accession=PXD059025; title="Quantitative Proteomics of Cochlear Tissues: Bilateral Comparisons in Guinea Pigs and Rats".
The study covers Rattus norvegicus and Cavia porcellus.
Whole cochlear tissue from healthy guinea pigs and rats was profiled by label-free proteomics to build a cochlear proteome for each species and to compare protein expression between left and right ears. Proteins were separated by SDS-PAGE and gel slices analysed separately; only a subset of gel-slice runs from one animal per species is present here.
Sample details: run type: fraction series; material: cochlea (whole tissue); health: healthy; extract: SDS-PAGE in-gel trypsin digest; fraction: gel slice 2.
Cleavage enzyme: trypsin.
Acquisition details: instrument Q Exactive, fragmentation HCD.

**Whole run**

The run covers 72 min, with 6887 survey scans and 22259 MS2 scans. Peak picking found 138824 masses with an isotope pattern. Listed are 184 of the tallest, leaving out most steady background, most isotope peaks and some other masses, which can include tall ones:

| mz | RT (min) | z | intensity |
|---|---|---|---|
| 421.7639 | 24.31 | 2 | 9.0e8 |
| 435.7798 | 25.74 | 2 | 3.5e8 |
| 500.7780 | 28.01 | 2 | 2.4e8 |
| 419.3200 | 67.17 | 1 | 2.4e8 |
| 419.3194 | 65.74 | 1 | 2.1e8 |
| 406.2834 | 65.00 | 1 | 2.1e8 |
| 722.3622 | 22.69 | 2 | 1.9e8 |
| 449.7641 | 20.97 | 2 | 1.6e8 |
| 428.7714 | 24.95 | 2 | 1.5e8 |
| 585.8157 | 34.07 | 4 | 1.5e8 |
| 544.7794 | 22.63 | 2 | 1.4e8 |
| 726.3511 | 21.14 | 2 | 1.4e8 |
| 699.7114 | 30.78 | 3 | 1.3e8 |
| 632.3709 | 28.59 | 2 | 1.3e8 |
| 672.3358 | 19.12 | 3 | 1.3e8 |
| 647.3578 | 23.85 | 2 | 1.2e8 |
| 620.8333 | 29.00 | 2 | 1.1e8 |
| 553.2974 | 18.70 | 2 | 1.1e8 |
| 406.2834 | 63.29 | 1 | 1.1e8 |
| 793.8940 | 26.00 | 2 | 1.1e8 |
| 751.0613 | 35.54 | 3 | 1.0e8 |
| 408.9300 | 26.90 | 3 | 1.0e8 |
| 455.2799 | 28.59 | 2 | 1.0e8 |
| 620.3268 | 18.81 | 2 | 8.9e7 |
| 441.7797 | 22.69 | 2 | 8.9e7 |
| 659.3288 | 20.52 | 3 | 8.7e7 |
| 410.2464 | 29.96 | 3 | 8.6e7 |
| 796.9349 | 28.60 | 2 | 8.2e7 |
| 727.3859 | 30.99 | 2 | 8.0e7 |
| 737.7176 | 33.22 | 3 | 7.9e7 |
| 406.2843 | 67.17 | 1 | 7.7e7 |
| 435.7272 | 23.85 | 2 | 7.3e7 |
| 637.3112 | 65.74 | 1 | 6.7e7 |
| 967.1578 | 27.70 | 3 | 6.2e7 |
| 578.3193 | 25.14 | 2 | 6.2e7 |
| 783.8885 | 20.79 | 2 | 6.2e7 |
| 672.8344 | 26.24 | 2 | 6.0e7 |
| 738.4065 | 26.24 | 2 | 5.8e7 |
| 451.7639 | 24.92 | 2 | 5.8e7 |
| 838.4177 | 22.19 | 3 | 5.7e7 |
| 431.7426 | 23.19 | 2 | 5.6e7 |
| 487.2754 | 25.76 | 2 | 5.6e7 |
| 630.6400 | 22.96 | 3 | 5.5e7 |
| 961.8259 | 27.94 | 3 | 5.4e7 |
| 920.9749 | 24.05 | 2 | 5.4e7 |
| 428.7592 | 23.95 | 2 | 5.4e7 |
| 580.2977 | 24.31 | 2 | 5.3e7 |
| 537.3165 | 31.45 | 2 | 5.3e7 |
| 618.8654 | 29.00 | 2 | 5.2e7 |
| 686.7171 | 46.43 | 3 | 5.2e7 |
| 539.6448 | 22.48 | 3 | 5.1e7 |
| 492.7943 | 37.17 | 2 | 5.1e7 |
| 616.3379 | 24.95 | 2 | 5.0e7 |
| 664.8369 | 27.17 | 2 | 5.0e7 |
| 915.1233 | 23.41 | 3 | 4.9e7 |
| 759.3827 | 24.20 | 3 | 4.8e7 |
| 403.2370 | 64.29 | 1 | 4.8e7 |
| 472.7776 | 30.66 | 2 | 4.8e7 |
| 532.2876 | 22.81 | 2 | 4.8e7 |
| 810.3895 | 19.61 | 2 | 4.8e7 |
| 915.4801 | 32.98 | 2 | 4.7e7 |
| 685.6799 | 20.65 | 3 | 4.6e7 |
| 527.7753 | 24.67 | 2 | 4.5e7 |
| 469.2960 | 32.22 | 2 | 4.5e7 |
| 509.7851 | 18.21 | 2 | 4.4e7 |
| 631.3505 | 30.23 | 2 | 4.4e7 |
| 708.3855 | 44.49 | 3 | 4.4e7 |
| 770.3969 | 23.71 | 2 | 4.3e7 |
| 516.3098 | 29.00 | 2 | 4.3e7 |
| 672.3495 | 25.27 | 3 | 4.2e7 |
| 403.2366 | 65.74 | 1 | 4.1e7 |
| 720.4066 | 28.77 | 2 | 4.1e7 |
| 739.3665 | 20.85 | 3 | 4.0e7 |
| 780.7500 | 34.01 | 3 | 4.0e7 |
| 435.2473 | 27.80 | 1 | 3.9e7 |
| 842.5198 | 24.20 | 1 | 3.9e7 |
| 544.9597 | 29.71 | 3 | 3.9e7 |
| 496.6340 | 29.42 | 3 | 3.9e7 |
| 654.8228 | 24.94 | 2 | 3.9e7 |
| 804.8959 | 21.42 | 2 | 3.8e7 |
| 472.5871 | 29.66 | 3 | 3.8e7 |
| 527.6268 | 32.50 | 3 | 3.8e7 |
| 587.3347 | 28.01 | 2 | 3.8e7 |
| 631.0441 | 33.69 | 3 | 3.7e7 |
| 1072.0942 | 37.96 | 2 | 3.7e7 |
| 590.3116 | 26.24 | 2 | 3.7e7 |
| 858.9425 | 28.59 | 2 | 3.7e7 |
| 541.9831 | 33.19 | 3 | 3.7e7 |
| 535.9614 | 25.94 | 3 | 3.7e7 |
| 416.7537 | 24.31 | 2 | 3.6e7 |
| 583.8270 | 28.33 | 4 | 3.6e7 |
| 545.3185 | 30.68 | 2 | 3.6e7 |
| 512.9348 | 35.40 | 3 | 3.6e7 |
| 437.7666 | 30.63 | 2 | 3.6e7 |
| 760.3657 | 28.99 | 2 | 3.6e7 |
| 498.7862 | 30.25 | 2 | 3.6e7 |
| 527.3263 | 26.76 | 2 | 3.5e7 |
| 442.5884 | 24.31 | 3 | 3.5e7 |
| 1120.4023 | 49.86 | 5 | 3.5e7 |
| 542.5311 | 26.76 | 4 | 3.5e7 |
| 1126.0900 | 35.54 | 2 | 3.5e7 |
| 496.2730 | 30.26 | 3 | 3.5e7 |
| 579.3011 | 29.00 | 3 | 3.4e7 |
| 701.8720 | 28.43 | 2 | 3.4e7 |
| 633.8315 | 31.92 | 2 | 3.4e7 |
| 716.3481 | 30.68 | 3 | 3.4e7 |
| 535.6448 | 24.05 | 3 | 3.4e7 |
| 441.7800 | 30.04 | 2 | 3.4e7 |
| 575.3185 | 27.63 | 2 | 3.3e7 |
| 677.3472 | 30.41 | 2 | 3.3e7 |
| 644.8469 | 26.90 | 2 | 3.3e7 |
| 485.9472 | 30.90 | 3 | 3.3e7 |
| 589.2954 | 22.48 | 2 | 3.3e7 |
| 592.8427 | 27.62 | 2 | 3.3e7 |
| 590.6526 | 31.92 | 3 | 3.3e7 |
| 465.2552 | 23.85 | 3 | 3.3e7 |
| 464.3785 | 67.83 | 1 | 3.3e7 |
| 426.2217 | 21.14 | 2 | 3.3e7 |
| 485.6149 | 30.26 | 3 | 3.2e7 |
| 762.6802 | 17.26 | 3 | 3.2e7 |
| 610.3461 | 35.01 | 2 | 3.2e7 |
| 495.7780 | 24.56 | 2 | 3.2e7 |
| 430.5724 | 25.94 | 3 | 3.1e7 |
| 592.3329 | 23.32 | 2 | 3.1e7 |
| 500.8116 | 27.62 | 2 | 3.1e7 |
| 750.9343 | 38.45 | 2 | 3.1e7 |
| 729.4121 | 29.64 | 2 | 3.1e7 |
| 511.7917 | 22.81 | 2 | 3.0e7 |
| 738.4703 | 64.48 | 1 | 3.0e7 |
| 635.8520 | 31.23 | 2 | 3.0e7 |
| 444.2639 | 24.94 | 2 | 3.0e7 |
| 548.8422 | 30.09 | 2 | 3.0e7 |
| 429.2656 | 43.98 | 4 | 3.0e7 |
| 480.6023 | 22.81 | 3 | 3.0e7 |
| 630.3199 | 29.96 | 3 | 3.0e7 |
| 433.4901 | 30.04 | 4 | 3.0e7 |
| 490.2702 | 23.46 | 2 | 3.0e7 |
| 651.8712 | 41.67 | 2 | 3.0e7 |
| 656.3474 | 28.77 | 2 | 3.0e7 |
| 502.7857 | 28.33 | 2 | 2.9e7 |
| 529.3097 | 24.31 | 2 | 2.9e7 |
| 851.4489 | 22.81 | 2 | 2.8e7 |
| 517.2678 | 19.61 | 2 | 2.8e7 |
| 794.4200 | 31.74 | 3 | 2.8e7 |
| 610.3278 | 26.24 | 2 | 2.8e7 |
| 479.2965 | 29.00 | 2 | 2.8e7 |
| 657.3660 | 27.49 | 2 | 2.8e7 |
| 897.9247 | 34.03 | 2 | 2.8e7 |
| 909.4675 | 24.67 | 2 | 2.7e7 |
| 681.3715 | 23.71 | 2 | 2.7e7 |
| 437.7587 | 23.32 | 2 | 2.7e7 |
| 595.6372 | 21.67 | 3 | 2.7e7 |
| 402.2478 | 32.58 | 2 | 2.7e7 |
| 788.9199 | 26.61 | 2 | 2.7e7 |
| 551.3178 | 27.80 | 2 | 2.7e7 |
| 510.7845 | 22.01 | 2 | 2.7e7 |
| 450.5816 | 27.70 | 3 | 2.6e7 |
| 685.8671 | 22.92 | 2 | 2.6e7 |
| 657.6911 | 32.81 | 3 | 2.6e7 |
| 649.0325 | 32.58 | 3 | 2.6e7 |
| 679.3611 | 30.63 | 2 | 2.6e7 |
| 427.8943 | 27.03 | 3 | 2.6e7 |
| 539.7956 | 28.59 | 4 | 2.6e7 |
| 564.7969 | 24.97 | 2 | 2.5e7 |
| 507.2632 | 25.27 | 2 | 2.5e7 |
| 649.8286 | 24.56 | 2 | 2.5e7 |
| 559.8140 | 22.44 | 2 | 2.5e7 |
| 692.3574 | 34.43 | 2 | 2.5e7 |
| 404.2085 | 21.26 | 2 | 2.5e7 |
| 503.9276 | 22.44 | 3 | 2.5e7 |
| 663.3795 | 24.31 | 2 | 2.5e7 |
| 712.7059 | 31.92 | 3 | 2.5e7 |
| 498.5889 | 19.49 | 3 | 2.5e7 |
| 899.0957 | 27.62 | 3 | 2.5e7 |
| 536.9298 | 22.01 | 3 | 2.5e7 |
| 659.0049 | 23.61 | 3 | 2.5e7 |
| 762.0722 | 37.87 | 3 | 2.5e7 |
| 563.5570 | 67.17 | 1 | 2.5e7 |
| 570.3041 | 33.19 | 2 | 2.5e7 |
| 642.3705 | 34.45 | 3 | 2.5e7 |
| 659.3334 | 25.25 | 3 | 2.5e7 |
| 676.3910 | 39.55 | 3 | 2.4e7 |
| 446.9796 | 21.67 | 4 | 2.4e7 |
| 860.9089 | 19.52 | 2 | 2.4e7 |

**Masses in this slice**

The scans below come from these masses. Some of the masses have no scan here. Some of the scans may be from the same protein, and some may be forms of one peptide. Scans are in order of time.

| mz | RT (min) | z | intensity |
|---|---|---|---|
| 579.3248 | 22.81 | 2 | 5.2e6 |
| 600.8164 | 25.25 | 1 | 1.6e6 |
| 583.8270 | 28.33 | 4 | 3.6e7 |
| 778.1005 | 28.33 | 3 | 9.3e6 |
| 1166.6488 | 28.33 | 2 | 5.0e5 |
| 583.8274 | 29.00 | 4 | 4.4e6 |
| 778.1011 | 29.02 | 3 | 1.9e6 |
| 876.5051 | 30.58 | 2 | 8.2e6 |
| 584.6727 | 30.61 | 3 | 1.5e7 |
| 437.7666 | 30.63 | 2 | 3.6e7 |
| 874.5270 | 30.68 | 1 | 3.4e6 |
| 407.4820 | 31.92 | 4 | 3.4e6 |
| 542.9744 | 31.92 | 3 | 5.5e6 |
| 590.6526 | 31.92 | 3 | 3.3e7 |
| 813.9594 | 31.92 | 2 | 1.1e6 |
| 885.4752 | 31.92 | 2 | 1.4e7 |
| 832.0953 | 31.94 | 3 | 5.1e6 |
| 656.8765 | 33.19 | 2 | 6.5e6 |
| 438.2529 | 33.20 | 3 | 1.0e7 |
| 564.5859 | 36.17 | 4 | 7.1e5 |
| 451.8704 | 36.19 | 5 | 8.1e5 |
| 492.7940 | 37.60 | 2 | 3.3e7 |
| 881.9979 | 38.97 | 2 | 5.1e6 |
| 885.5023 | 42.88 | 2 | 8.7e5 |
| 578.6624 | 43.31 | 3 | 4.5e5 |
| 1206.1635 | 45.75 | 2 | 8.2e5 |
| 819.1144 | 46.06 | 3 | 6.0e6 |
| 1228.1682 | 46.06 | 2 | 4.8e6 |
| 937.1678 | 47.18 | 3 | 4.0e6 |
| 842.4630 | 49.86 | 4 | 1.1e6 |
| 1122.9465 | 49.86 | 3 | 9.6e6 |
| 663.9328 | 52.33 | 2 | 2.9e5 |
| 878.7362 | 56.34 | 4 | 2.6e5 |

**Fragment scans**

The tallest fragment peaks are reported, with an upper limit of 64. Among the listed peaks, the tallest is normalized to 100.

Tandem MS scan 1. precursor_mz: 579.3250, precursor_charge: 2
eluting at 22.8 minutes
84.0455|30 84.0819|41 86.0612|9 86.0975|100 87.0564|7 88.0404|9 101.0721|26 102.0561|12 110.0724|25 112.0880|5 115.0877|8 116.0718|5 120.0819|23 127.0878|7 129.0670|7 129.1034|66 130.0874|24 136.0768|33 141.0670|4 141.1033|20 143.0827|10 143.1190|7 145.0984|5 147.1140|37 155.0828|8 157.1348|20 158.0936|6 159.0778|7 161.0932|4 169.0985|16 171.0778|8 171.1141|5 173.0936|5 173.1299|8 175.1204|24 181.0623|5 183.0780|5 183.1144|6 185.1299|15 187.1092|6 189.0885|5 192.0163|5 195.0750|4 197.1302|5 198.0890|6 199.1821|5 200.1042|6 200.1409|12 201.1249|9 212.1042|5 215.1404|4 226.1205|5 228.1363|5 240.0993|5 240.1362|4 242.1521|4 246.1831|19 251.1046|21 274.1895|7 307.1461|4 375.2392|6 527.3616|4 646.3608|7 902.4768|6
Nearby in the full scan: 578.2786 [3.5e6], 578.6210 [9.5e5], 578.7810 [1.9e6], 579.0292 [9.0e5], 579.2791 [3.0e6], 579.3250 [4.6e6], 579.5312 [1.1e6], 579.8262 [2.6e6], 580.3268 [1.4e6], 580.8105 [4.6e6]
Fragment ions:
175.1204  y_1+ +R
274.1895  y_2+ +V
902.4768  y_9+
143.0827  b_2+ +AA
158.0936  y_1-NH3+
115.0877  a_2+
84.0455  immonium E-H2O
86.0975  immonium L/I
87.0564  immonium N
102.0561  immonium E
112.0880  immonium R-NH3
Top candidate: AAISGENAGLVR
How sure: very low

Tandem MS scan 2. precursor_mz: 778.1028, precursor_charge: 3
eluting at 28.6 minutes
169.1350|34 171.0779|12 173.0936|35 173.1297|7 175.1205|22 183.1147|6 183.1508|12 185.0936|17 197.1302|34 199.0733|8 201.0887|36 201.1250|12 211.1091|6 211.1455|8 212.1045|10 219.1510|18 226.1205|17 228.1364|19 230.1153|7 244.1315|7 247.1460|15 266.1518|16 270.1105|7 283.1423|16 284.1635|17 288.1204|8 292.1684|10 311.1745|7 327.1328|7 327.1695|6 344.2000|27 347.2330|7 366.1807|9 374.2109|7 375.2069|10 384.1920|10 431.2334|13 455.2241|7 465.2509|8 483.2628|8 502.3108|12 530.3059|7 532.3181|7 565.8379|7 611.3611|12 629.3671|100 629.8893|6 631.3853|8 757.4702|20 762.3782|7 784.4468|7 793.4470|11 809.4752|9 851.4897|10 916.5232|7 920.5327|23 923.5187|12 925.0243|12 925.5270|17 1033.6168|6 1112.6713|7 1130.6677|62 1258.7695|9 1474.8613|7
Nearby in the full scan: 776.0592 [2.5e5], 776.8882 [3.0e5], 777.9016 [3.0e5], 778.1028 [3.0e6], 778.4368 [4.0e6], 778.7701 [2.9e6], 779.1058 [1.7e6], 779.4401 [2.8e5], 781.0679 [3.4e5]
Fragment ions:
347.2330  y_3+ +TVK
532.3181  y_5+ +GQ
629.3671  y_6+ +P
757.4702  y_7+ +K
920.5327  y_8+ +Y
1033.6168  y_9+ +I
1130.6677  y_10+ +P
565.8379  y_10++
1258.7695  y_11+ +K
629.8893  y_11++
1474.8613  y_13+ +TD
851.4897  y_15++ +VQ
925.0243  y_16++ +F
201.0887  b_2+ +AE
288.1204  b_3+ +S
611.3611  y_6-H2O+
1112.6713  y_10-H2O+
793.4470  y_14-NH3++
916.5232  y_16-NH3++
270.1105  b_3-H2O+
173.0936  a_2+
169.1350  int(PV-CO)
173.1297  int(TV-CO)
183.1147  int(TV-H2O)
183.1508  int(PI-CO)
185.0936  int(SP)
197.1302  int(PV)
201.1250  int(TV)
211.1455  int(PI)
212.1045  int(QT-H2O)
219.1510  int(VF-CO)
228.1364  int(VQ)
230.1153  int(QT)
244.1315  int(DK)
247.1460  int(VF)
266.1518  int(SPV-H2O)
283.1423  int(PGQ)
284.1635  int(SPV)
292.1684  int(YK)
344.2000  int(PVF)
374.2109  int(PIY)
375.2069  int(FVQ)
384.1920  int(PGQT)
431.2334  int(SPVF)
483.2628  int(PGQTV)
502.3108  int(KPIY)
925.5270  y_16++ 13C
Top candidate: AESPVFVQTDKPIYKPGQTVK
How sure: very high

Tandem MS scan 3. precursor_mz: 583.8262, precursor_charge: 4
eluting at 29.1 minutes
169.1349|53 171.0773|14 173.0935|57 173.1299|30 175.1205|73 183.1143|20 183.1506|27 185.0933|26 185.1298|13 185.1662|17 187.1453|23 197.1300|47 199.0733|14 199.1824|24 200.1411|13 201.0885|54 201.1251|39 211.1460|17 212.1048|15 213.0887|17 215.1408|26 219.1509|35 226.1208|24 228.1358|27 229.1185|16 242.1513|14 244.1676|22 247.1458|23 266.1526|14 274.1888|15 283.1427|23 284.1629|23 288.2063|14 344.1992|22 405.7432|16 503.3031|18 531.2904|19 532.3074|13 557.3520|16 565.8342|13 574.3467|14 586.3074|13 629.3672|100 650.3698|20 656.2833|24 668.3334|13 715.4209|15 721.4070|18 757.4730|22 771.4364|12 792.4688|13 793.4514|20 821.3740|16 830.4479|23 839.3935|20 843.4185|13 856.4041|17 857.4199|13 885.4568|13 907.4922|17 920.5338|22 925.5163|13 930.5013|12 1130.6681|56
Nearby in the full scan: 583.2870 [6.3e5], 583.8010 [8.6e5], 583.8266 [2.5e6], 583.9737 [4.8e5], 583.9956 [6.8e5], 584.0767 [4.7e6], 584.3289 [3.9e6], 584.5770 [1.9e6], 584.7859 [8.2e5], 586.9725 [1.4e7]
Same neutral mass as scan 2, in a different charge state and at about the same time. Recurring here: that scan's b_2+, y_5+, y_6+, y_7+, y_8+, y_10+ and y_10++.
Fragment ions:
532.3074  y_5+
629.3672  y_6+ +P
757.4730  y_7+ +K
920.5338  y_8+ +Y
1130.6681  y_10+ +PI
565.8342  y_10++
201.0885  b_2+ +AE
793.4514  y_14-NH3++
173.0935  a_2+
266.1526  int(SPV-H2O)
283.1427  int(PGQ)
284.1629  int(SPV)
344.1992  int(PVF)
Top candidate: AESPVFVQTDKPIYKPGQTVK
How sure: high

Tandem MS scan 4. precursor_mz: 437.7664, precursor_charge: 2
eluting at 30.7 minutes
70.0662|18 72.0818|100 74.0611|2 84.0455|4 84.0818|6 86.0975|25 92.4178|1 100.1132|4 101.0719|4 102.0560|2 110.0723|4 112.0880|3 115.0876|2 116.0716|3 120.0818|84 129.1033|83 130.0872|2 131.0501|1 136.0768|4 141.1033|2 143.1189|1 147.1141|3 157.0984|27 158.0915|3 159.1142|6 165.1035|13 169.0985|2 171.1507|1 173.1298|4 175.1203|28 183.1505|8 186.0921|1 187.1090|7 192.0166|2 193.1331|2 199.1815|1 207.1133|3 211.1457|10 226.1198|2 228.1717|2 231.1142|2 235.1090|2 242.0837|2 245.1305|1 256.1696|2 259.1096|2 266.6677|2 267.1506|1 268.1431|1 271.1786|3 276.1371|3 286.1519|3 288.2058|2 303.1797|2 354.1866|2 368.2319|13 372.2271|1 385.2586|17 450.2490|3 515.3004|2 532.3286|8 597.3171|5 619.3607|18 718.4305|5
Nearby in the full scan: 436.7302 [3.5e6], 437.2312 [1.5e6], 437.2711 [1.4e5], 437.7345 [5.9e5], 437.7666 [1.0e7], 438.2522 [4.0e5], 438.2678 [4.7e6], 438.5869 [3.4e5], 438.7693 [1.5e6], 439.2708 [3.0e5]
Fragment ions:
175.1203  y_1+ +R
288.2058  y_2+ +I
385.2586  y_3+ +P
532.3286  y_4+ +F
266.6677  y_4++
619.3607  y_5+ +S
718.4305  y_6+ +V
157.0984  b_2+ +GV
256.1696  b_3+ +V
158.0915  y_1-NH3+
271.1786  y_2-NH3+
368.2319  y_3-NH3+
515.3004  y_4-NH3+
129.1033  a_2+
228.1717  a_3+
159.1142  int(VS-CO)
169.0985  int(VS-H2O)
183.1505  int(PI-CO)
187.1090  int(VS)
207.1133  int(SF-CO)
211.1457  int(PI)
235.1090  int(SF)
245.1305  int(FP)
70.0662  immonium P
72.0818  immonium V
86.0975  immonium L/I
112.0880  immonium R-NH3
120.0818  immonium F
Top candidate: GVVSFPIR
How sure: very high

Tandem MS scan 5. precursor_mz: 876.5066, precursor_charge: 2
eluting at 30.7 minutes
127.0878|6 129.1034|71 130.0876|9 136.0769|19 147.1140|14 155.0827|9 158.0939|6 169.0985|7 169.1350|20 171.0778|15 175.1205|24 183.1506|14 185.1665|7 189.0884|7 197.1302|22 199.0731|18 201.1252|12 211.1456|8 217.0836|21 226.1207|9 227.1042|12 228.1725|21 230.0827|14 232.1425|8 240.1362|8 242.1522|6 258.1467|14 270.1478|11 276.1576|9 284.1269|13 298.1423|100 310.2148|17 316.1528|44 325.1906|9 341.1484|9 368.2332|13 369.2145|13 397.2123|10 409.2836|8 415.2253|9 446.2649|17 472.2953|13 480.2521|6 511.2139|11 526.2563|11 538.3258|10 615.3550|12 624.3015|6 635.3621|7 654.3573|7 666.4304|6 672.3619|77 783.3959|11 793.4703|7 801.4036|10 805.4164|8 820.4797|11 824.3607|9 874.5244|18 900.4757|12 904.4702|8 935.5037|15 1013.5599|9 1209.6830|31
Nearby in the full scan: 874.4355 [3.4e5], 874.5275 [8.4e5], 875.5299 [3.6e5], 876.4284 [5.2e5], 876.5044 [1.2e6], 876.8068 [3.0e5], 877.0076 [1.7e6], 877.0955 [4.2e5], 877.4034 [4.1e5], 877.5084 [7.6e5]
Fragment ions:
147.1140  y_1+ +K
276.1576  y_2+ +E
446.2649  y_4+ +GI
672.3619  y_6+ +PE
801.4036  y_7+ +E
900.4757  y_8+ +V
1013.5599  y_9+ +I
1209.6830  y_11+ +PV
217.0836  b_2+ +DT
316.1528  b_3+ +V
415.2253  b_4+ +V
129.1034  y_1-H2O+
130.0876  y_1-NH3+
258.1467  y_2-H2O+
654.3573  y_6-H2O+
783.3959  y_7-H2O+
199.0731  b_2-H2O+
298.1423  b_3-H2O+
397.2123  b_4-H2O+
189.0884  a_2+
169.1350  int(PV-CO)
197.1302  int(PV)
201.1252  int(TV)
227.1042  int(EP)
228.1725  int(VK)
284.1269  int(PEG)
310.2148  int(PVI)
409.2836  int(PVIV)
526.2563  int(PEGIE)
538.3258  int(PVIVE)
Top candidate: DTVVKPVIVEPEGIEK
How sure: very high

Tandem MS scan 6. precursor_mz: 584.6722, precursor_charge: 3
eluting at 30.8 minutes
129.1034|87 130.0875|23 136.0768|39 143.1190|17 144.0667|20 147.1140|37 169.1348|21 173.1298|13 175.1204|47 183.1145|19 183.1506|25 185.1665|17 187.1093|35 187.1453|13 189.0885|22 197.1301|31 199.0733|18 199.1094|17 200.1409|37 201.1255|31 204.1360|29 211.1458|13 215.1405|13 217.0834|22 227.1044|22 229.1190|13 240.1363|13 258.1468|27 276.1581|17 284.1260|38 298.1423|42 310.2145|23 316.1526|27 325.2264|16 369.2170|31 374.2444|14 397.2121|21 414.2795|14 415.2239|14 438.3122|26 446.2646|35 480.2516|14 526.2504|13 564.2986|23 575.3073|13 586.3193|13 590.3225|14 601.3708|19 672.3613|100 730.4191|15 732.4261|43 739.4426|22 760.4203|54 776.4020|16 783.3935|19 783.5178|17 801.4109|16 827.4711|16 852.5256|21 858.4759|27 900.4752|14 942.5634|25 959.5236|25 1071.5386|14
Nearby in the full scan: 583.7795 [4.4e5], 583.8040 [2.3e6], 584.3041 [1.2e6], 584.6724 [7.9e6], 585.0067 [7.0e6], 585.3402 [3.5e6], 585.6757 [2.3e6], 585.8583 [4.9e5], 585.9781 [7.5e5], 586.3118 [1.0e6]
Same neutral mass as scan 5, at another charge and at about the same time. Recurring here: that scan's b_3+, b_4+, y_1+, y_2+, y_4+, y_6+, y_7+ and y_8+.
Fragment ions:
147.1140  y_1+ +K
276.1581  y_2+ +E
446.2646  y_4+ +GI
575.3073  y_5+ +E
672.3613  y_6+ +P
801.4109  y_7+ +E
900.4752  y_8+ +V
217.0834  b_2+ +DT
316.1526  b_3+ +V
415.2239  b_4+ +V
739.4426  b_7+ +KPV
852.5256  b_8+ +I
129.1034  y_1-H2O+
130.0875  y_1-NH3+
258.1468  y_2-H2O+
783.3935  y_7-H2O+
199.0733  b_2-H2O+
298.1423  b_3-H2O+
397.2121  b_4-H2O+
189.0885  a_2+
284.1260  int(PEG)
310.2145  int(PVI)
325.2264  int(VKP)
438.3122  int(KPVI)
Top candidate: DTVVKPVIVEPEGIEK
How sure: very high

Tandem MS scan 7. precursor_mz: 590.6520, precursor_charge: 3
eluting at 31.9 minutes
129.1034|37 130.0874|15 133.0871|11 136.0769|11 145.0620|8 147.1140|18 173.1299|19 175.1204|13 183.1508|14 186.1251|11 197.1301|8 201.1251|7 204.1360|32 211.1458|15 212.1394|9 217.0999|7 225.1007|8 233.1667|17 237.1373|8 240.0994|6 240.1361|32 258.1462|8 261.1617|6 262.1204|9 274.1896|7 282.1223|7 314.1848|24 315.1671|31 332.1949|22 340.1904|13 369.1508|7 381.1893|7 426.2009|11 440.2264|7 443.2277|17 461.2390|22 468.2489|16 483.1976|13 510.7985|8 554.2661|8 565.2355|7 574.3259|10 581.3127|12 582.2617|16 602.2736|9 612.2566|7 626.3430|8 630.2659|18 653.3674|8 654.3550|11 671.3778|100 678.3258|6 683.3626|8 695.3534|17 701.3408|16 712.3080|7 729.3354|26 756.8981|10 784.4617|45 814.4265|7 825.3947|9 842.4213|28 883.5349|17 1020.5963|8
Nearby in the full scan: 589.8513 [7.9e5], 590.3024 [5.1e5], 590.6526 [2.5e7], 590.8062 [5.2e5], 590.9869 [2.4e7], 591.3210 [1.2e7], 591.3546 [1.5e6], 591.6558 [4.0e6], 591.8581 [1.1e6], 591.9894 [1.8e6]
Fragment ions:
147.1140  y_1+ +K
204.1360  y_2+ +G
332.1949  y_3+ +Q
461.2390  y_4+ +E
574.3259  y_5+ +L
671.3778  y_6+ +P
784.4617  y_7+ +L
883.5349  y_8+ +V
1020.5963  y_9+ +H
510.7985  y_9++
626.3430  y_12++ +SGS
683.3626  y_13++ +N
756.8981  y_14++ +F
145.0620  b_2+ +GS
258.1462  b_3+ +I
129.1034  y_1-H2O+
130.0874  y_1-NH3+
186.1251  y_2-H2O+
314.1848  y_3-H2O+
315.1671  y_3-NH3+
443.2277  y_4-H2O+
653.3674  y_6-H2O+
654.3550  y_6-NH3+
240.1361  b_3-H2O+
173.1299  int(SI-CO)
183.1508  int(LP-CO)
201.1251  int(SI)
211.1458  int(LP)
225.1007  int(SH)
233.1667  int(IF-CO)
237.1373  int(HV)
261.1617  int(IF)
262.1204  int(FN)
282.1223  int(GSH)
340.1904  int(PLE)
381.1893  int(GSHV)
468.2489  int(PLEQ)
Top candidate: GSIFNSGSHVLPLEQGK
How sure: very high

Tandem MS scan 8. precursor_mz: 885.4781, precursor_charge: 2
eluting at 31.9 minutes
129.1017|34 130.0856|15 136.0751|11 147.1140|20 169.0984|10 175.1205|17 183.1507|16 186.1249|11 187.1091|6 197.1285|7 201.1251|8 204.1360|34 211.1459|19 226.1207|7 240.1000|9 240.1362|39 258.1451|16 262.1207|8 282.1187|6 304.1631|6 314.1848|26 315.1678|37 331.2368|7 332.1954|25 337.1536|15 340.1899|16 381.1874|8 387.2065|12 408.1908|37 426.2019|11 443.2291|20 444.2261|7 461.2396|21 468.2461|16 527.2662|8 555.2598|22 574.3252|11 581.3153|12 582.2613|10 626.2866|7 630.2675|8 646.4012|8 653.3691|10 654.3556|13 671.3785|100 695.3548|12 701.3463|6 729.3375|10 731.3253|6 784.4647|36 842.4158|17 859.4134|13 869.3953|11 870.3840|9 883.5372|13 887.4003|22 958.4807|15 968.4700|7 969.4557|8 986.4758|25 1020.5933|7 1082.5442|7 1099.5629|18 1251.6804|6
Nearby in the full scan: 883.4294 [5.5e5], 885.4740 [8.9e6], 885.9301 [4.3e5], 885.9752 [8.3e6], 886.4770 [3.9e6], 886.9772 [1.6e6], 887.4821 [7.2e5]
Same neutral mass as scan 7, at another charge and at about the same time. The peaks in common include scan 7's y_2+, y_3+, y_4+, y_5+, y_6+, y_7+, y_8+ and y_9+.
Fragment ions:
147.1140  y_1+ +K
204.1360  y_2+ +G
332.1954  y_3+ +Q
461.2396  y_4+ +E
574.3252  y_5+ +L
671.3785  y_6+ +P
784.4647  y_7+ +L
883.5372  y_8+ +V
1020.5933  y_9+ +H
1251.6804  y_12+ +SGS
258.1451  b_3+ +GSI
887.4003  b_9+
986.4758  b_10+ +V
1099.5629  b_11+ +L
129.1017  y_1-H2O+
130.0856  y_1-NH3+
186.1249  y_2-H2O+
187.1091  y_2-NH3+
314.1848  y_3-H2O+
315.1678  y_3-NH3+
443.2291  y_4-H2O+
653.3691  y_6-H2O+
654.3556  y_6-NH3+
240.1362  b_3-H2O+
387.2065  b_4-H2O+
869.3953  b_9-H2O+
870.3840  b_9-NH3+
968.4700  b_10-H2O+
969.4557  b_10-NH3+
1082.5442  b_11-NH3+
859.4134  a_9+
958.4807  a_10+
183.1507  int(LP-CO)
201.1251  int(SI)
211.1459  int(LP)
262.1207  int(FN)
340.1899  int(PLE)
468.2461  int(PLEQ)
Top candidate: GSIFNSGSHVLPLEQGK
How sure: very high

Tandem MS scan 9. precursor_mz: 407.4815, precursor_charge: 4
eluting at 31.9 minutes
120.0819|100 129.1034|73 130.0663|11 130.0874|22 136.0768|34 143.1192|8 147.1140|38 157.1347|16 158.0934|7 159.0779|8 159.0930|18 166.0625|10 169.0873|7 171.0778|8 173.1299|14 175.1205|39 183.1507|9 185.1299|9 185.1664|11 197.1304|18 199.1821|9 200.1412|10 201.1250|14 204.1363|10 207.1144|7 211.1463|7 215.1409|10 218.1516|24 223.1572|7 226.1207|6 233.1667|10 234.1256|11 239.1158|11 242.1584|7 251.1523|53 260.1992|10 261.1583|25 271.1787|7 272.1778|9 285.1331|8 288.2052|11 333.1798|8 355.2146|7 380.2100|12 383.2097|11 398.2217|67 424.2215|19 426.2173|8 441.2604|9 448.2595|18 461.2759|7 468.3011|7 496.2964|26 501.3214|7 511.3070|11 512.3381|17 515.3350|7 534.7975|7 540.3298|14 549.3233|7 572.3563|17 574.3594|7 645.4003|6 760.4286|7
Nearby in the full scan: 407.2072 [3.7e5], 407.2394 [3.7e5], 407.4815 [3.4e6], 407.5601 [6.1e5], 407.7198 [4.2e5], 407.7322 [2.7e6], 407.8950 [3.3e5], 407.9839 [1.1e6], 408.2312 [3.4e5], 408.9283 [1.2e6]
Fragment ions:
147.1140  y_1+ +K
218.1516  y_2+ +A
333.1798  y_3+ +D
461.2759  y_4+ +K
574.3594  y_5+ +L
645.4003  y_6+ +A
760.4286  y_7+ +D
251.1523  b_2+ +IH
398.2217  b_3+ +F
511.3070  b_4+ +L
129.1034  y_1-H2O+
130.0874  y_1-NH3+
200.1412  y_2-H2O+
201.1250  y_2-NH3+
380.2100  b_3-H2O+
223.1572  a_2+
120.0819  immonium F
Top candidate: IHFLLNEDALKDAK
How sure: very high

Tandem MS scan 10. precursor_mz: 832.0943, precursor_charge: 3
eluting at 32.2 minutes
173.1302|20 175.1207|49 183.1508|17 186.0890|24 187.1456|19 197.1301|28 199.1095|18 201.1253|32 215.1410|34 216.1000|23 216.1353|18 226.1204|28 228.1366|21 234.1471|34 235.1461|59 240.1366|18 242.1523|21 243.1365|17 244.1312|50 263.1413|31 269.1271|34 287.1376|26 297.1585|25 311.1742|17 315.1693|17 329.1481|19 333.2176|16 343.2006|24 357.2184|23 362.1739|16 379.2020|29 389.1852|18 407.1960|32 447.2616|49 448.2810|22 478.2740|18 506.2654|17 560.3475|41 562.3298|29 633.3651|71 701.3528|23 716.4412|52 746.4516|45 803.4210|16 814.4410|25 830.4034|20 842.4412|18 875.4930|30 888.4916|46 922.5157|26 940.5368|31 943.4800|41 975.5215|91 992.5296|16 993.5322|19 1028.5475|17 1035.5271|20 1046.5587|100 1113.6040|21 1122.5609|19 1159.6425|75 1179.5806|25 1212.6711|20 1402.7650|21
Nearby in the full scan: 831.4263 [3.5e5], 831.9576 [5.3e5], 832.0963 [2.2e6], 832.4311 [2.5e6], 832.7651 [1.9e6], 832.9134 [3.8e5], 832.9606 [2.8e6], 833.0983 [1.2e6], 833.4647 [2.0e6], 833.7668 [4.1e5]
Fragment ions:
234.1471  y_2+ +SK
448.2810  y_4+ +TL
562.3298  y_5+ +N
633.3651  y_6+ +A
746.4516  y_7+ +I
875.4930  y_8+ +E
1035.5271  y_9+ +C(+57.02)
1122.5609  y_10+ +S
1179.5806  y_11+ +G
701.3528  b_7+
814.4410  b_8+ +I
943.4800  b_9+ +E
216.1353  y_2-H2O+
263.1413  b_5-H2O++
216.1000  int(GTG)
269.1271  int(ANT-H2O)
287.1376  int(ANT)
Top candidate: IKEDGTGIELTGTGSC(+57.02)EIANTLSK
How sure: very high

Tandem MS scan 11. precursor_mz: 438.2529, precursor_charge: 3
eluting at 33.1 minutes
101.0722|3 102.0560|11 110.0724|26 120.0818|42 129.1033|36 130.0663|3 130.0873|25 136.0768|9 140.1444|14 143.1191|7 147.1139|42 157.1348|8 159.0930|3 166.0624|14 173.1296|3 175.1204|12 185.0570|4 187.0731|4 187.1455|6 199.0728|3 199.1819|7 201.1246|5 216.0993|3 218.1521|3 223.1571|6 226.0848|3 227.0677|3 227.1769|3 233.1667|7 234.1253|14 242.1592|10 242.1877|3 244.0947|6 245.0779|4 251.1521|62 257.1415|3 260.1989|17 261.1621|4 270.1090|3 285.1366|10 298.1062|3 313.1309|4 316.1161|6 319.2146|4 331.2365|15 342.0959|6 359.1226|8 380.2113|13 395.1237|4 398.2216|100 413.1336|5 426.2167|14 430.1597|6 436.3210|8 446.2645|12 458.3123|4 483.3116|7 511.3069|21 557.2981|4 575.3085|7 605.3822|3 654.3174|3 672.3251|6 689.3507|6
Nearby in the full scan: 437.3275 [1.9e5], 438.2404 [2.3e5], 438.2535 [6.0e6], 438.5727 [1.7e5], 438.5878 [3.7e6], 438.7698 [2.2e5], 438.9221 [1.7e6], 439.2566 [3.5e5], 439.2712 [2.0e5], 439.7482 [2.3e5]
Against scan 9, the neutral mass is about 314.16 Da lighter. Recurring here: scan 9's b_2+, b_3+, b_4+ and y_1+. Shifted by that mass: scan 9's y_5+ to 260.1989 (y_2+ here), y_6+ to 331.2365 (y_3+ here), y_7+ to 446.2645 (y_4+ here).
Fragment ions:
147.1139  y_1+ +K
260.1989  y_2+ +L
331.2365  y_3+ +A
446.2645  y_4+ +D
575.3085  y_5+ +E
689.3507  y_6+ +N
251.1521  b_2+ +IH
398.2216  b_3+ +F
511.3069  b_4+ +L
129.1033  y_1-H2O+
130.0873  y_1-NH3+
242.1877  y_2-H2O+
557.2981  y_5-H2O+
672.3251  y_6-NH3+
380.2113  b_3-H2O+
223.1571  a_2+
483.3116  a_4+
187.0731  int(DA)
199.1819  int(LL-CO)
216.0993  int(NE-CO)
226.0848  int(NE-H2O)
227.0677  int(ED-H2O)
227.1769  int(LL)
233.1667  int(FL-CO)
244.0947  int(NE)
245.0779  int(ED)
257.1415  int(HF-CO)
261.1621  int(FL)
285.1366  int(HF)
298.1062  int(EDA-H2O)
316.1161  int(EDA)
359.1226  int(NED)
430.1597  int(NEDA)
102.0560  immonium E
110.0724  immonium H
120.0818  immonium F
Top candidate: IHFLLNEDALK
How sure: very high

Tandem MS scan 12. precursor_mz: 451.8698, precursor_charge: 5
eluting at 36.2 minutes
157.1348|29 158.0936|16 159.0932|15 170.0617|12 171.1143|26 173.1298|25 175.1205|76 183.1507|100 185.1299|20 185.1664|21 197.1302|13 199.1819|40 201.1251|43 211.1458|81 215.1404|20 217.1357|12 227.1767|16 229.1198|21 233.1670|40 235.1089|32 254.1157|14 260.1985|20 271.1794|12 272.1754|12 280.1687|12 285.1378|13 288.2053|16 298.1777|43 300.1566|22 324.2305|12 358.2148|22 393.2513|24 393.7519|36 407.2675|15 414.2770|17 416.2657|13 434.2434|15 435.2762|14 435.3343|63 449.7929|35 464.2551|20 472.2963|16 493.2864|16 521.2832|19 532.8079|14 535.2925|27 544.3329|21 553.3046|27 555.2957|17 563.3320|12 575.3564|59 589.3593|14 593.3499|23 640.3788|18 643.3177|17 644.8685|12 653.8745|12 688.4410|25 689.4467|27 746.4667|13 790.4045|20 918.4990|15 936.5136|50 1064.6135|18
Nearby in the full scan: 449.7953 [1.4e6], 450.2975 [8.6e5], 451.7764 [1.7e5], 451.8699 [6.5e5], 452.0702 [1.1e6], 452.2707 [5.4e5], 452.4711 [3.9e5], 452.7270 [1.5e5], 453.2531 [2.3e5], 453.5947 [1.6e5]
Fragment ions:
260.1985  y_2+ +IK
407.2675  y_3+ +F
544.3329  y_4+ +H
936.5136  y_8+
1064.6135  y_9+ +K
532.8079  y_9++
589.3593  y_10++ +I
653.8745  y_11++ +E
211.1458  b_2+ +PL
298.1777  b_3+ +S
553.3046  b_6+ +PSA
918.4990  y_8-H2O+
644.8685  y_11-H2O++
280.1687  b_3-H2O+
464.2551  b_5-H2O+
535.2925  b_6-H2O+
183.1507  a_2+
300.1566  int(AVE)
Top candidate: PLSPSALIAVEIKGPTHHFIK
How sure: high

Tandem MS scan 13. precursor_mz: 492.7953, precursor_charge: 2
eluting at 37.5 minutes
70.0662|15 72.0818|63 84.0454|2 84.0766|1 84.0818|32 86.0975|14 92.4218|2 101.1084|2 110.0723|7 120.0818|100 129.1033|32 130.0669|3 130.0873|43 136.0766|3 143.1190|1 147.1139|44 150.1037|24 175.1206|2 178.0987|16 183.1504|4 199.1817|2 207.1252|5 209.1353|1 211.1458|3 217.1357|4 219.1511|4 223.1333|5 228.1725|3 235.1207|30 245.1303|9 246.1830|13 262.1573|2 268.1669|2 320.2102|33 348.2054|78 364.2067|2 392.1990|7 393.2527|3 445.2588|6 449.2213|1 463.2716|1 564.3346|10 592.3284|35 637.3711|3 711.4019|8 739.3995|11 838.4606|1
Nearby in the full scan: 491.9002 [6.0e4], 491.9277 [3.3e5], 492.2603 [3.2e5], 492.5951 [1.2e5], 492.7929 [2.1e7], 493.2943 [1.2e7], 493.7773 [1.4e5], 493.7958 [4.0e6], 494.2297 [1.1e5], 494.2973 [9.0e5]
Fragment ions: none made
Top candidate: unknown

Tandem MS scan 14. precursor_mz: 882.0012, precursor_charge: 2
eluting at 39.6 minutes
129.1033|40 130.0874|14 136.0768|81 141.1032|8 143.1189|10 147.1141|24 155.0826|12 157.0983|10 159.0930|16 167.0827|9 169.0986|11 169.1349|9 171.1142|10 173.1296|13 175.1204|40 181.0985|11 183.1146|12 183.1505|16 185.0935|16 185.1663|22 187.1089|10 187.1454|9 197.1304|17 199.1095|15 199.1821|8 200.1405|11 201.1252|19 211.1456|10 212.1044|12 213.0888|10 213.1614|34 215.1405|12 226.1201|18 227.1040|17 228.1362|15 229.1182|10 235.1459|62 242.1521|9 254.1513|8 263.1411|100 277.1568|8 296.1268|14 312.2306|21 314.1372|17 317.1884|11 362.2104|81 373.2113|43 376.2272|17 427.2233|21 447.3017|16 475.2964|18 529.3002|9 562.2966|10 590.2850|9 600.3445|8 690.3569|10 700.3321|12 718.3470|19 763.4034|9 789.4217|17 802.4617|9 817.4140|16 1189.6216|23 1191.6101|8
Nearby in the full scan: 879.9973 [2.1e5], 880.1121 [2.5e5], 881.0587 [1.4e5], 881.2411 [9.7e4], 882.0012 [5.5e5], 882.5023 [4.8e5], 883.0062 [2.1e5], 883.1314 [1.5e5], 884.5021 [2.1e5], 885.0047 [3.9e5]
Fragment ions:
147.1141  y_1+ +K
373.2113  y_3+ +PE
529.3002  y_5+ +GV
600.3445  y_6+ +A
763.4034  y_7+ +Y
1189.6216  y_11+
263.1411  b_2+ +YV
362.2104  b_3+ +V
475.2964  b_4+ +L
129.1033  y_1-H2O+
130.0874  y_1-NH3+
235.1459  a_2+
447.3017  a_4+
228.1362  int(AGV)
254.1513  int(GVP)
296.1268  int(PSE-H2O)
312.2306  int(VVL)
314.1372  int(PSE)
427.2233  int(PSEL)
590.2850  int(PSELY)
136.0768  immonium Y
Top candidate: YVVLVPSELYAGVPEK
How sure: very high

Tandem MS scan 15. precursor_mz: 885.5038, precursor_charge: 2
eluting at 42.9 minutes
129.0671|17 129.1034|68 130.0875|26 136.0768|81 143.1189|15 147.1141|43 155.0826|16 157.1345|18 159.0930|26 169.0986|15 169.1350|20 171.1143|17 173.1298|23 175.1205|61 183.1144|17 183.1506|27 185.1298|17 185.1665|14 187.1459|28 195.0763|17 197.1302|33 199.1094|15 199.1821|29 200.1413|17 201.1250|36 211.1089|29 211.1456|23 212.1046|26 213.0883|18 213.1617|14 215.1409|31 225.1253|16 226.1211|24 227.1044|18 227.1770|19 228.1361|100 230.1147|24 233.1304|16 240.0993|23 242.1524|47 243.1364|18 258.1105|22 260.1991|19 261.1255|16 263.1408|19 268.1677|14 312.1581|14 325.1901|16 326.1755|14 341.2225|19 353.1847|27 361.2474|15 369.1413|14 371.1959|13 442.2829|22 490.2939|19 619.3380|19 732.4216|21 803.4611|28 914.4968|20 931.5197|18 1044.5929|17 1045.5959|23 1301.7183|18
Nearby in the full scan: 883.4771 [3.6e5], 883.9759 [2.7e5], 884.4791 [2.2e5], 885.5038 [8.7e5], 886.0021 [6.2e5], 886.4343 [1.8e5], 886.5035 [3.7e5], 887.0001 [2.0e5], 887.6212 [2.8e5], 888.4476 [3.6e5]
Fragment ions:
147.1141  y_1+ +K
260.1991  y_2+ +L
361.2474  y_3+ +T
490.2939  y_4+ +E
619.3380  y_5+ +E
732.4216  y_6+ +L
803.4611  y_7+ +A
931.5197  y_8+ +Q
1044.5929  y_9+ +L
1301.7183  y_11+ +EQ
228.1361  b_2+ +VQ
341.2225  b_3+ +L
129.1034  y_1-H2O+
130.0875  y_1-NH3+
914.4968  y_8-NH3+
211.1089  b_2-NH3+
200.1413  a_2+
353.1847  int(LQE-H2O)
371.1959  int(LQE)
Top candidate: VQLQEQLQALEETLK
How sure: very high

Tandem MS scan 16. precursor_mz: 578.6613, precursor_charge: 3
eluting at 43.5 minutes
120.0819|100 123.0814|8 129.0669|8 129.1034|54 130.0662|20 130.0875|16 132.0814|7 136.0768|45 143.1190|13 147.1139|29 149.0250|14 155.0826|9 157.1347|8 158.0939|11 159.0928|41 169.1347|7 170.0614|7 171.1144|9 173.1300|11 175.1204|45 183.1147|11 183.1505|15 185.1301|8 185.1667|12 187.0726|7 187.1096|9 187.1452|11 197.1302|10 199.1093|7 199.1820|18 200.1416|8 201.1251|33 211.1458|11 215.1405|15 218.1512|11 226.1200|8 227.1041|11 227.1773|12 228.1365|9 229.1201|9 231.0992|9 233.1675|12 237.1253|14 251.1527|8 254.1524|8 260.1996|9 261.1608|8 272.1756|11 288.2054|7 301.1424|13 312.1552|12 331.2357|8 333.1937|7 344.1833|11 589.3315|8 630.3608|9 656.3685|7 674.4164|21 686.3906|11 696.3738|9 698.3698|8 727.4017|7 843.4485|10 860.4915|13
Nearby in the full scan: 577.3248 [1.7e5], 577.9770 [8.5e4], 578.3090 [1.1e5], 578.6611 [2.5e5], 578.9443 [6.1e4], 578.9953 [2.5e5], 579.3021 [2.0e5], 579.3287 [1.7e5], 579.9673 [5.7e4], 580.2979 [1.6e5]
Fragment ions:
147.1139  y_1+ +K
218.1512  y_2+ +A
331.2357  y_3+ +L
674.4164  y_6+ +TEL
860.4915  y_7+ +W
589.3315  y_10++ +VAF
656.3685  b_6+
727.4017  b_7+ +A
129.1034  y_1-H2O+
130.0875  y_1-NH3+
200.1416  y_2-H2O+
201.1251  y_2-NH3+
344.1833  int(TEL)
120.0819  immonium F
159.0928  immonium W
Top candidate: LKGEEVAFWTELLAK
How sure: very high

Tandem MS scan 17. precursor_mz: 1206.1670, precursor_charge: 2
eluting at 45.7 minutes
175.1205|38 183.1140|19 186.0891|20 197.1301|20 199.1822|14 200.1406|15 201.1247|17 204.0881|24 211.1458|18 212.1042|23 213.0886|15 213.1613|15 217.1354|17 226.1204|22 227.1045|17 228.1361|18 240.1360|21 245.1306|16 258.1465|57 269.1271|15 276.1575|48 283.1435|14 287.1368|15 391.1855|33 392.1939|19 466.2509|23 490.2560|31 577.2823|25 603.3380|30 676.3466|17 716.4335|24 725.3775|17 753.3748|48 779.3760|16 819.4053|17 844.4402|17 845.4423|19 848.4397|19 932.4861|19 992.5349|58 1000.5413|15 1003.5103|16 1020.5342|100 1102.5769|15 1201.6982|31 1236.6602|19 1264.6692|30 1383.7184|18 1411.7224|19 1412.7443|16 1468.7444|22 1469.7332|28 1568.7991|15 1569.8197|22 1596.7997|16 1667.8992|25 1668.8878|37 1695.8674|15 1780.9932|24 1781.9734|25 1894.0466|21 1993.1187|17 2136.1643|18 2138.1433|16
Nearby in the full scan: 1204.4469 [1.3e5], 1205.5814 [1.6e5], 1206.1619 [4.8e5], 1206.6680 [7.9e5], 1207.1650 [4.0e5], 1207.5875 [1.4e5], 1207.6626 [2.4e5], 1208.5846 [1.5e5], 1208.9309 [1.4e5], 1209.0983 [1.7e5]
Fragment ions:
276.1575  y_2+ +EK
391.1855  y_3+ +D
490.2560  y_4+ +V
603.3380  y_5+ +L
716.4335  y_6+ +L
186.0891  b_2+ +AN
287.1368  b_3+ +T
753.3748  b_6+ +FYR
1020.5342  b_9+ +PGL
1264.6692  b_11+ +PF
1411.7224  b_12+ +F
1468.7444  b_13+ +G
1596.7997  b_14+ +Q
1695.8674  b_15+ +V
848.4397  b_15++
2136.1643  b_19+
258.1465  y_2-H2O+
269.1271  b_3-H2O+
1003.5103  b_9-NH3+
725.3775  a_6+
992.5349  a_9+
1236.6602  a_11+
577.2823  int(PFFGQ)
676.3466  int(PFFGQV)
Top candidate: ANTFYRPGLPFFGQVLLVDEK
How sure: very high

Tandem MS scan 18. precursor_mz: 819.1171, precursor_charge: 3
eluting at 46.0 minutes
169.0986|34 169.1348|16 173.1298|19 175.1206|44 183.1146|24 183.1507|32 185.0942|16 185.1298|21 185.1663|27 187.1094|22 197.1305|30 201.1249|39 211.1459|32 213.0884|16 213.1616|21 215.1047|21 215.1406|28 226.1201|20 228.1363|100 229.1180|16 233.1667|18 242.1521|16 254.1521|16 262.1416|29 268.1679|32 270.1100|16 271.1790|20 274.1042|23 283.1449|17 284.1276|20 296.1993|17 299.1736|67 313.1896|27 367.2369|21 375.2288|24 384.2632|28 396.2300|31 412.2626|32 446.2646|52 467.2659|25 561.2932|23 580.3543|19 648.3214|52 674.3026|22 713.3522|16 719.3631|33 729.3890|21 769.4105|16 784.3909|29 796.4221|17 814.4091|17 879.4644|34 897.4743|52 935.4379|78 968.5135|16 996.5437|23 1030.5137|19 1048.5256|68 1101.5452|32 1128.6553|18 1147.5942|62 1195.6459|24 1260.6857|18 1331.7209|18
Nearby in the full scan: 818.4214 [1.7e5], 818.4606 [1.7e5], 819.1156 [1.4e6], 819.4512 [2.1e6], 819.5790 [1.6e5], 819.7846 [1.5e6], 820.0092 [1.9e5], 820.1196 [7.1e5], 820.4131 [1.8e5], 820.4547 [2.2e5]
Fragment ions:
262.1416  y_2+ +DK
375.2288  y_3+ +L
446.2646  y_4+ +A
561.2932  y_5+ +D
648.3214  y_6+ +S
719.3631  y_7+ +A
935.4379  y_9+ +DT
1048.5256  y_10+ +L
1147.5942  y_11+ +V
1260.6857  y_12+ +I
1331.7209  y_13+ +A
228.1363  b_3+ +GVA
299.1736  b_4+ +A
412.2626  b_5+ +L
729.3890  b_8+ +TTD
897.4743  b_10+ +PA
996.5437  b_11+ +V
1195.6459  b_13+ +QA
1030.5137  y_10-H2O+
879.4644  b_10-H2O+
271.1790  a_4+
384.2632  a_5+
169.0986  int(PA)
185.0942  int(DP-CO)
185.1298  int(AL)
185.1663  int(IV-CO)
197.1305  int(LT-H2O)
201.1249  int(LD-CO)
213.0884  int(DP)
213.1616  int(IV)
215.1406  int(LT)
229.1180  int(LD)
242.1521  int(VAA)
268.1679  int(PAV)
274.1042  int(ASD)
284.1276  int(DPA)
313.1896  int(QAI)
396.2300  int(PAVQ)
467.2659  int(PAVQA)
580.3543  int(PAVQAI)
Top candidate: GVAALTTDPAVQAIVLDTASDALDK
How sure: very high

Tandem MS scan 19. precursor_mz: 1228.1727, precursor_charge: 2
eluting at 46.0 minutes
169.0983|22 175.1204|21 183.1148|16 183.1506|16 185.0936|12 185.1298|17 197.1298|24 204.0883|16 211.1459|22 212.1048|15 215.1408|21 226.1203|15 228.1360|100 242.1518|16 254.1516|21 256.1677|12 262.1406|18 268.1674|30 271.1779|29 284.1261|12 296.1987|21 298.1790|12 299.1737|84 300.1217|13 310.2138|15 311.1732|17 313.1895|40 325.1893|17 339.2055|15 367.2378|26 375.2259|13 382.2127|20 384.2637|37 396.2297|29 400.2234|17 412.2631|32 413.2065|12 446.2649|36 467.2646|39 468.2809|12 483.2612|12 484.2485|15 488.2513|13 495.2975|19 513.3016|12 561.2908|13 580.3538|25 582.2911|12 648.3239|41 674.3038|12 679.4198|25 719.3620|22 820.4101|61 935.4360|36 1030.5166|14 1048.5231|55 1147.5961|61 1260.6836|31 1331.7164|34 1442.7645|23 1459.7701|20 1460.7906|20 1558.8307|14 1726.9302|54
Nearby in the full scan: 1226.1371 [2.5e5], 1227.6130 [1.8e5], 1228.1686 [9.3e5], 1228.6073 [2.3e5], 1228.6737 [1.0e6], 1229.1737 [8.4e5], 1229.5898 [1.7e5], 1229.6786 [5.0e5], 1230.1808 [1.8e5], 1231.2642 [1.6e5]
Same neutral mass as scan 18, at another charge and at about the same time. Recurring here: that scan's y_5+, y_6+, y_7+, y_9+, y_10+, y_11+, y_12+ and y_13+.
Fragment ions:
262.1406  y_2+ +DK
375.2259  y_3+ +L
446.2649  y_4+ +A
561.2908  y_5+ +D
648.3239  y_6+ +S
719.3620  y_7+ +A
820.4101  y_8+ +T
935.4360  y_9+ +D
1048.5231  y_10+ +L
1147.5961  y_11+ +V
1260.6836  y_12+ +I
1331.7164  y_13+ +A
1459.7701  y_14+ +Q
1558.8307  y_15+ +V
1726.9302  y_17+ +PA
228.1360  b_3+ +GVA
299.1737  b_4+ +A
412.2631  b_5+ +L
513.3016  b_6+ +T
1030.5166  y_10-H2O+
1442.7645  y_14-NH3+
495.2975  b_6-H2O+
271.1779  a_4+
384.2637  a_5+
169.0983  int(PA)
185.1298  int(AL)
197.1298  int(LT-H2O)
215.1408  int(LT)
242.1518  int(VAA)
256.1677  int(AAL)
268.1674  int(PAV)
284.1261  int(DPA)
313.1895  int(QAI)
396.2297  int(PAVQ)
467.2646  int(PAVQA)
Top candidate: GVAALTTDPAVQAIVLDTASDALDK
How sure: very high

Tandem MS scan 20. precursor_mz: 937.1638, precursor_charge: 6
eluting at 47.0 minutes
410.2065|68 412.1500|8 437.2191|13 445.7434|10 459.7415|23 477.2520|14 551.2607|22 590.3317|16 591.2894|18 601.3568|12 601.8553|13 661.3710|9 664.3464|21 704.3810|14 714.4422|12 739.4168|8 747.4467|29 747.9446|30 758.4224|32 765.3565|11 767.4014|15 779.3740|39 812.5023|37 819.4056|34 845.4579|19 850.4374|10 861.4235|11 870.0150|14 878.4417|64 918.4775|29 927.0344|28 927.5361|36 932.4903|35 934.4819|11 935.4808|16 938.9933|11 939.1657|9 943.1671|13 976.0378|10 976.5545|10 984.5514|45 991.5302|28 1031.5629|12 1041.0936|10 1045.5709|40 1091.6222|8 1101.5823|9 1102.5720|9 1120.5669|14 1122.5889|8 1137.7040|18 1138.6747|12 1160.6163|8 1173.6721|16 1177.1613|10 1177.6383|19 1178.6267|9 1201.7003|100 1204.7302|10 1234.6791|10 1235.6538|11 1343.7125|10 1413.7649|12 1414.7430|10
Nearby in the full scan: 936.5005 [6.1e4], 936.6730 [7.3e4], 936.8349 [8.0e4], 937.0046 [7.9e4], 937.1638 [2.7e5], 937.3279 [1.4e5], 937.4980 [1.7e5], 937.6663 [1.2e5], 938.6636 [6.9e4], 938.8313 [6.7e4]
Fragment ions: none made
Top candidate: none found

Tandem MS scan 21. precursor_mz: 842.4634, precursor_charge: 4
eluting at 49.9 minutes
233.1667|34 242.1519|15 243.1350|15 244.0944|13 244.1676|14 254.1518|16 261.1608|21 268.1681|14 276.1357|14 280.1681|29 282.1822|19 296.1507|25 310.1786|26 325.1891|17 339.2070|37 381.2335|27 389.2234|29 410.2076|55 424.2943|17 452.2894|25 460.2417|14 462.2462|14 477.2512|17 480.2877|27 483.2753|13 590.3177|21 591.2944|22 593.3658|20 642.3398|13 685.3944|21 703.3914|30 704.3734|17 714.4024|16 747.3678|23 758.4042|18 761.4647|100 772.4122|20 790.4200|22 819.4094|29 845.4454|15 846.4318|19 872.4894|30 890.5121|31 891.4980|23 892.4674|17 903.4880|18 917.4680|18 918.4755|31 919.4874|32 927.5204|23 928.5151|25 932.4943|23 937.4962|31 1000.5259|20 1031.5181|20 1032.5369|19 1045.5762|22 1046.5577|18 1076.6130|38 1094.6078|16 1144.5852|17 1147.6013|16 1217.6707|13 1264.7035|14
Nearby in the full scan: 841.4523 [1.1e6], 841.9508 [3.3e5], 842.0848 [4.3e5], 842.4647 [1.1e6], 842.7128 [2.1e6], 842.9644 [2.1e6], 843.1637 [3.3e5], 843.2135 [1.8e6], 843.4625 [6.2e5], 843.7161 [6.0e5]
Fragment ions:
310.1786  y_2+ +YK
480.2877  y_4+ +GI
593.3658  y_5+ +L
761.4647  y_7+ +PA
381.2335  y_7++
890.5121  y_8+ +E
1076.6130  y_10+ +SV
261.1608  b_2+ +IF
389.2234  b_3+ +Q
1031.5181  b_8+
1144.5852  b_9+ +L
872.4894  y_8-H2O+
1217.6707  y_23-NH3++
1032.5369  b_18-NH3++
233.1667  a_2+
242.1519  int(ALG)
268.1681  int(LPG)
282.1822  int(PAL)
325.1891  int(LPGG)
339.2070  int(PALG)
452.2894  int(PALGI)
Top candidate: IFQWQNVDLPGGLHQLSFPLSVEPALGIYK
How sure: high

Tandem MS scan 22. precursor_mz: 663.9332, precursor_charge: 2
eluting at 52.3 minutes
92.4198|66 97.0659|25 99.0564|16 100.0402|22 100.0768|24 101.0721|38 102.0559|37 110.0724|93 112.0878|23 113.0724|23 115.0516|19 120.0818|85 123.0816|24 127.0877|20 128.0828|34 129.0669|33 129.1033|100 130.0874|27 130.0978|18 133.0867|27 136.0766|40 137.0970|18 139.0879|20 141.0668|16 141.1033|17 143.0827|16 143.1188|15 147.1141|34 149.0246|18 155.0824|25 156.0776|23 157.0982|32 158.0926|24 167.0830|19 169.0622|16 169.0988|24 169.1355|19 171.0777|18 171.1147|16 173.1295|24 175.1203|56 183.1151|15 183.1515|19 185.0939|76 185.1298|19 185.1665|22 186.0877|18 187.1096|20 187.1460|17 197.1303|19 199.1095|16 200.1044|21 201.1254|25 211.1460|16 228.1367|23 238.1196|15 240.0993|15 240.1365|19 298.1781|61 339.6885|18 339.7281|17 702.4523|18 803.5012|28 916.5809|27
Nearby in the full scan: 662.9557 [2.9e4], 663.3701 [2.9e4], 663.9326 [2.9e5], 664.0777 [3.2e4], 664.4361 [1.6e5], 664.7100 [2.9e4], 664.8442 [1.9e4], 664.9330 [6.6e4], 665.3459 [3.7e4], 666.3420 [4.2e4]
Fragment ions:
147.1141  y_1+ +K
803.5012  y_7+
916.5809  y_8+ +L
201.1254  b_2+ +SL
298.1781  b_3+ +P
129.1033  y_1-H2O+
130.0874  y_1-NH3+
183.1151  b_2-H2O+
173.1295  a_2+
Top candidate: SLPLLLITKNSK
How sure: high

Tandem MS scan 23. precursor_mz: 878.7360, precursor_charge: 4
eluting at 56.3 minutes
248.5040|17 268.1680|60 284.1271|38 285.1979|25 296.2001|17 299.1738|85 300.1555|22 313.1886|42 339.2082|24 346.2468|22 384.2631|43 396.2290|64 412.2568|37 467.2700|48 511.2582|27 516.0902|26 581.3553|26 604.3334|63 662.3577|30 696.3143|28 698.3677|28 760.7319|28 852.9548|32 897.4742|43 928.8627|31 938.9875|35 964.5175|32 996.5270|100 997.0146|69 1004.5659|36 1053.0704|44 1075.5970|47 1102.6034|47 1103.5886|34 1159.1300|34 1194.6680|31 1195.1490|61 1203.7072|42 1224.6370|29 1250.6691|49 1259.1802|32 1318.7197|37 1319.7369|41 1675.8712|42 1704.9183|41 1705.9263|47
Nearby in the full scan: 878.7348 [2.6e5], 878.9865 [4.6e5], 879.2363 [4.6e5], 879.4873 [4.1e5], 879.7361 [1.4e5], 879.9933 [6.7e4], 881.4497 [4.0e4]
Compared with scan 19, this peptide measures about 1056.58 Da heavier. Recurring here: scan 19's b_4+ and b_5+. Moved by the same mass: that scan's y_2+ to 1318.7197 (y_12+ here), y_6+ to 1704.9183 (y_16+ here).
Fragment ions:
346.2468  y_3+ +AKK
604.3334  y_5+ +EE
1004.5659  y_9+
1075.5970  y_10+ +A
1203.7072  y_11+ +K
1318.7197  y_12+ +D
1704.9183  y_16+
852.9548  y_16++
938.9875  y_18++ +TA
1053.0704  y_20++ +LD
1102.6034  y_21++ +V
1159.1300  y_22++ +I
1194.6680  y_23++ +A
299.1738  b_4+
412.2568  b_5+ +L
897.4742  b_10+
996.5270  b_11+ +V
384.2631  a_5+
268.1680  int(PAV)
284.1271  int(DPA)
300.1555  int(DAL)
313.1886  int(QAI)
396.2290  int(PAVQ)
1705.9263  y_16+ 13C
Top candidate: GVAALTTDPAVQAIVLDTASDALDKASSLIEEAKK
How sure: high

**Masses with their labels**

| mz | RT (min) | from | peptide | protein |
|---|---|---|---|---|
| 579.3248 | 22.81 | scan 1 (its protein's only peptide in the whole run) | AAISGENAGLVR (only a guess) | ITIH1, if the peptide is right (rests on one peptide) |
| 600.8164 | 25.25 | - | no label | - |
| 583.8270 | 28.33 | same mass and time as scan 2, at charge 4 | AESPVFVQTDKPIYKPGQTVK | A1m |
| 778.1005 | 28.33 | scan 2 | AESPVFVQTDKPIYKPGQTVK | A1m |
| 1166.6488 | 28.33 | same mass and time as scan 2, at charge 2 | AESPVFVQTDKPIYKPGQTVK | A1m |
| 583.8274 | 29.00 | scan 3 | AESPVFVQTDKPIYKPGQTVK | A1m |
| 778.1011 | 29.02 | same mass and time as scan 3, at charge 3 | AESPVFVQTDKPIYKPGQTVK | A1m |
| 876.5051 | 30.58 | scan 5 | DTVVKPVIVEPEGIEK | A1m |
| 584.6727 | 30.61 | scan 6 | DTVVKPVIVEPEGIEK | A1m |
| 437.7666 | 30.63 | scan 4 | GVVSFPIR | A1m |
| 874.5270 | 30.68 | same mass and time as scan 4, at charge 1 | GVVSFPIR | A1m |
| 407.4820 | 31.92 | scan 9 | IHFLLNEDALKDAK | A1m |
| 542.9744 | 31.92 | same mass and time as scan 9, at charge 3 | IHFLLNEDALKDAK | A1m |
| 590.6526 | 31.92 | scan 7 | GSIFNSGSHVLPLEQGK | A1m |
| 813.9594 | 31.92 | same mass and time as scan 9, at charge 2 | IHFLLNEDALKDAK | A1m |
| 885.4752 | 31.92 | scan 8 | GSIFNSGSHVLPLEQGK | A1m |
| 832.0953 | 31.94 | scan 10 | IKEDGTGIELTGTGSC(+57.02)EIANTLSK | A1m |
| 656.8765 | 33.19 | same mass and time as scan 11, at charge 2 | IHFLLNEDALK | A1m |
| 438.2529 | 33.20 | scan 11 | IHFLLNEDALK | A1m |
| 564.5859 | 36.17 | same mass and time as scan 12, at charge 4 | PLSPSALIAVEIKGPTHHFIK | A1m |
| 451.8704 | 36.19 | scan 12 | PLSPSALIAVEIKGPTHHFIK | A1m |
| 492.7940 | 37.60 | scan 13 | no label | - |
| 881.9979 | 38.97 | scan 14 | YVVLVPSELYAGVPEK | A1m |
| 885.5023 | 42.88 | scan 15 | VQLQEQLQALEETLK | Numa1 |
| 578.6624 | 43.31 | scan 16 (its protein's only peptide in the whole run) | LKGEEVAFWTELLAK | Ces1c (rests on one peptide) |
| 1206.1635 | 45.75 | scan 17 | ANTFYRPGLPFFGQVLLVDEK | A1m |
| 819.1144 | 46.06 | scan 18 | GVAALTTDPAVQAIVLDTASDALDK | Tln1 |
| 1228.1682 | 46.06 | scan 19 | GVAALTTDPAVQAIVLDTASDALDK | Tln1 |
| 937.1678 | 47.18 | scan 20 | no label | - |
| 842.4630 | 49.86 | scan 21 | IFQWQNVDLPGGLHQLSFPLSVEPALGIYK | A1m |
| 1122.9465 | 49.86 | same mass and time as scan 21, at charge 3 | IFQWQNVDLPGGLHQLSFPLSVEPALGIYK | A1m |
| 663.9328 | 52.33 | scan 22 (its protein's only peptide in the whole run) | SLPLLLITKNSK | Zswim2 (rests on one peptide) |
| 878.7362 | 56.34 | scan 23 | GVAALTTDPAVQAIVLDTASDALDKASSLIEEAKK | Tln1 |

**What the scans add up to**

- Scans 2, 3, 4, 5, 6, 7, 8, 9, 10, 11, 12, 14, 17 and 21: 11 peptides of Alpha-1-macroglobulin (A1m, Q63041). These scans cover residues 31-46, 94-114, 123-143, 173-202, 325-348, 354-374, 477-490, 502-518, 521-528 and 911-926 of its 1500 residues.
- Scans 18, 19 and 23: 2 peptides of Talin 1 (Tln1, G3V852). These scans cover residues 1186-1220 of its 2590 residues.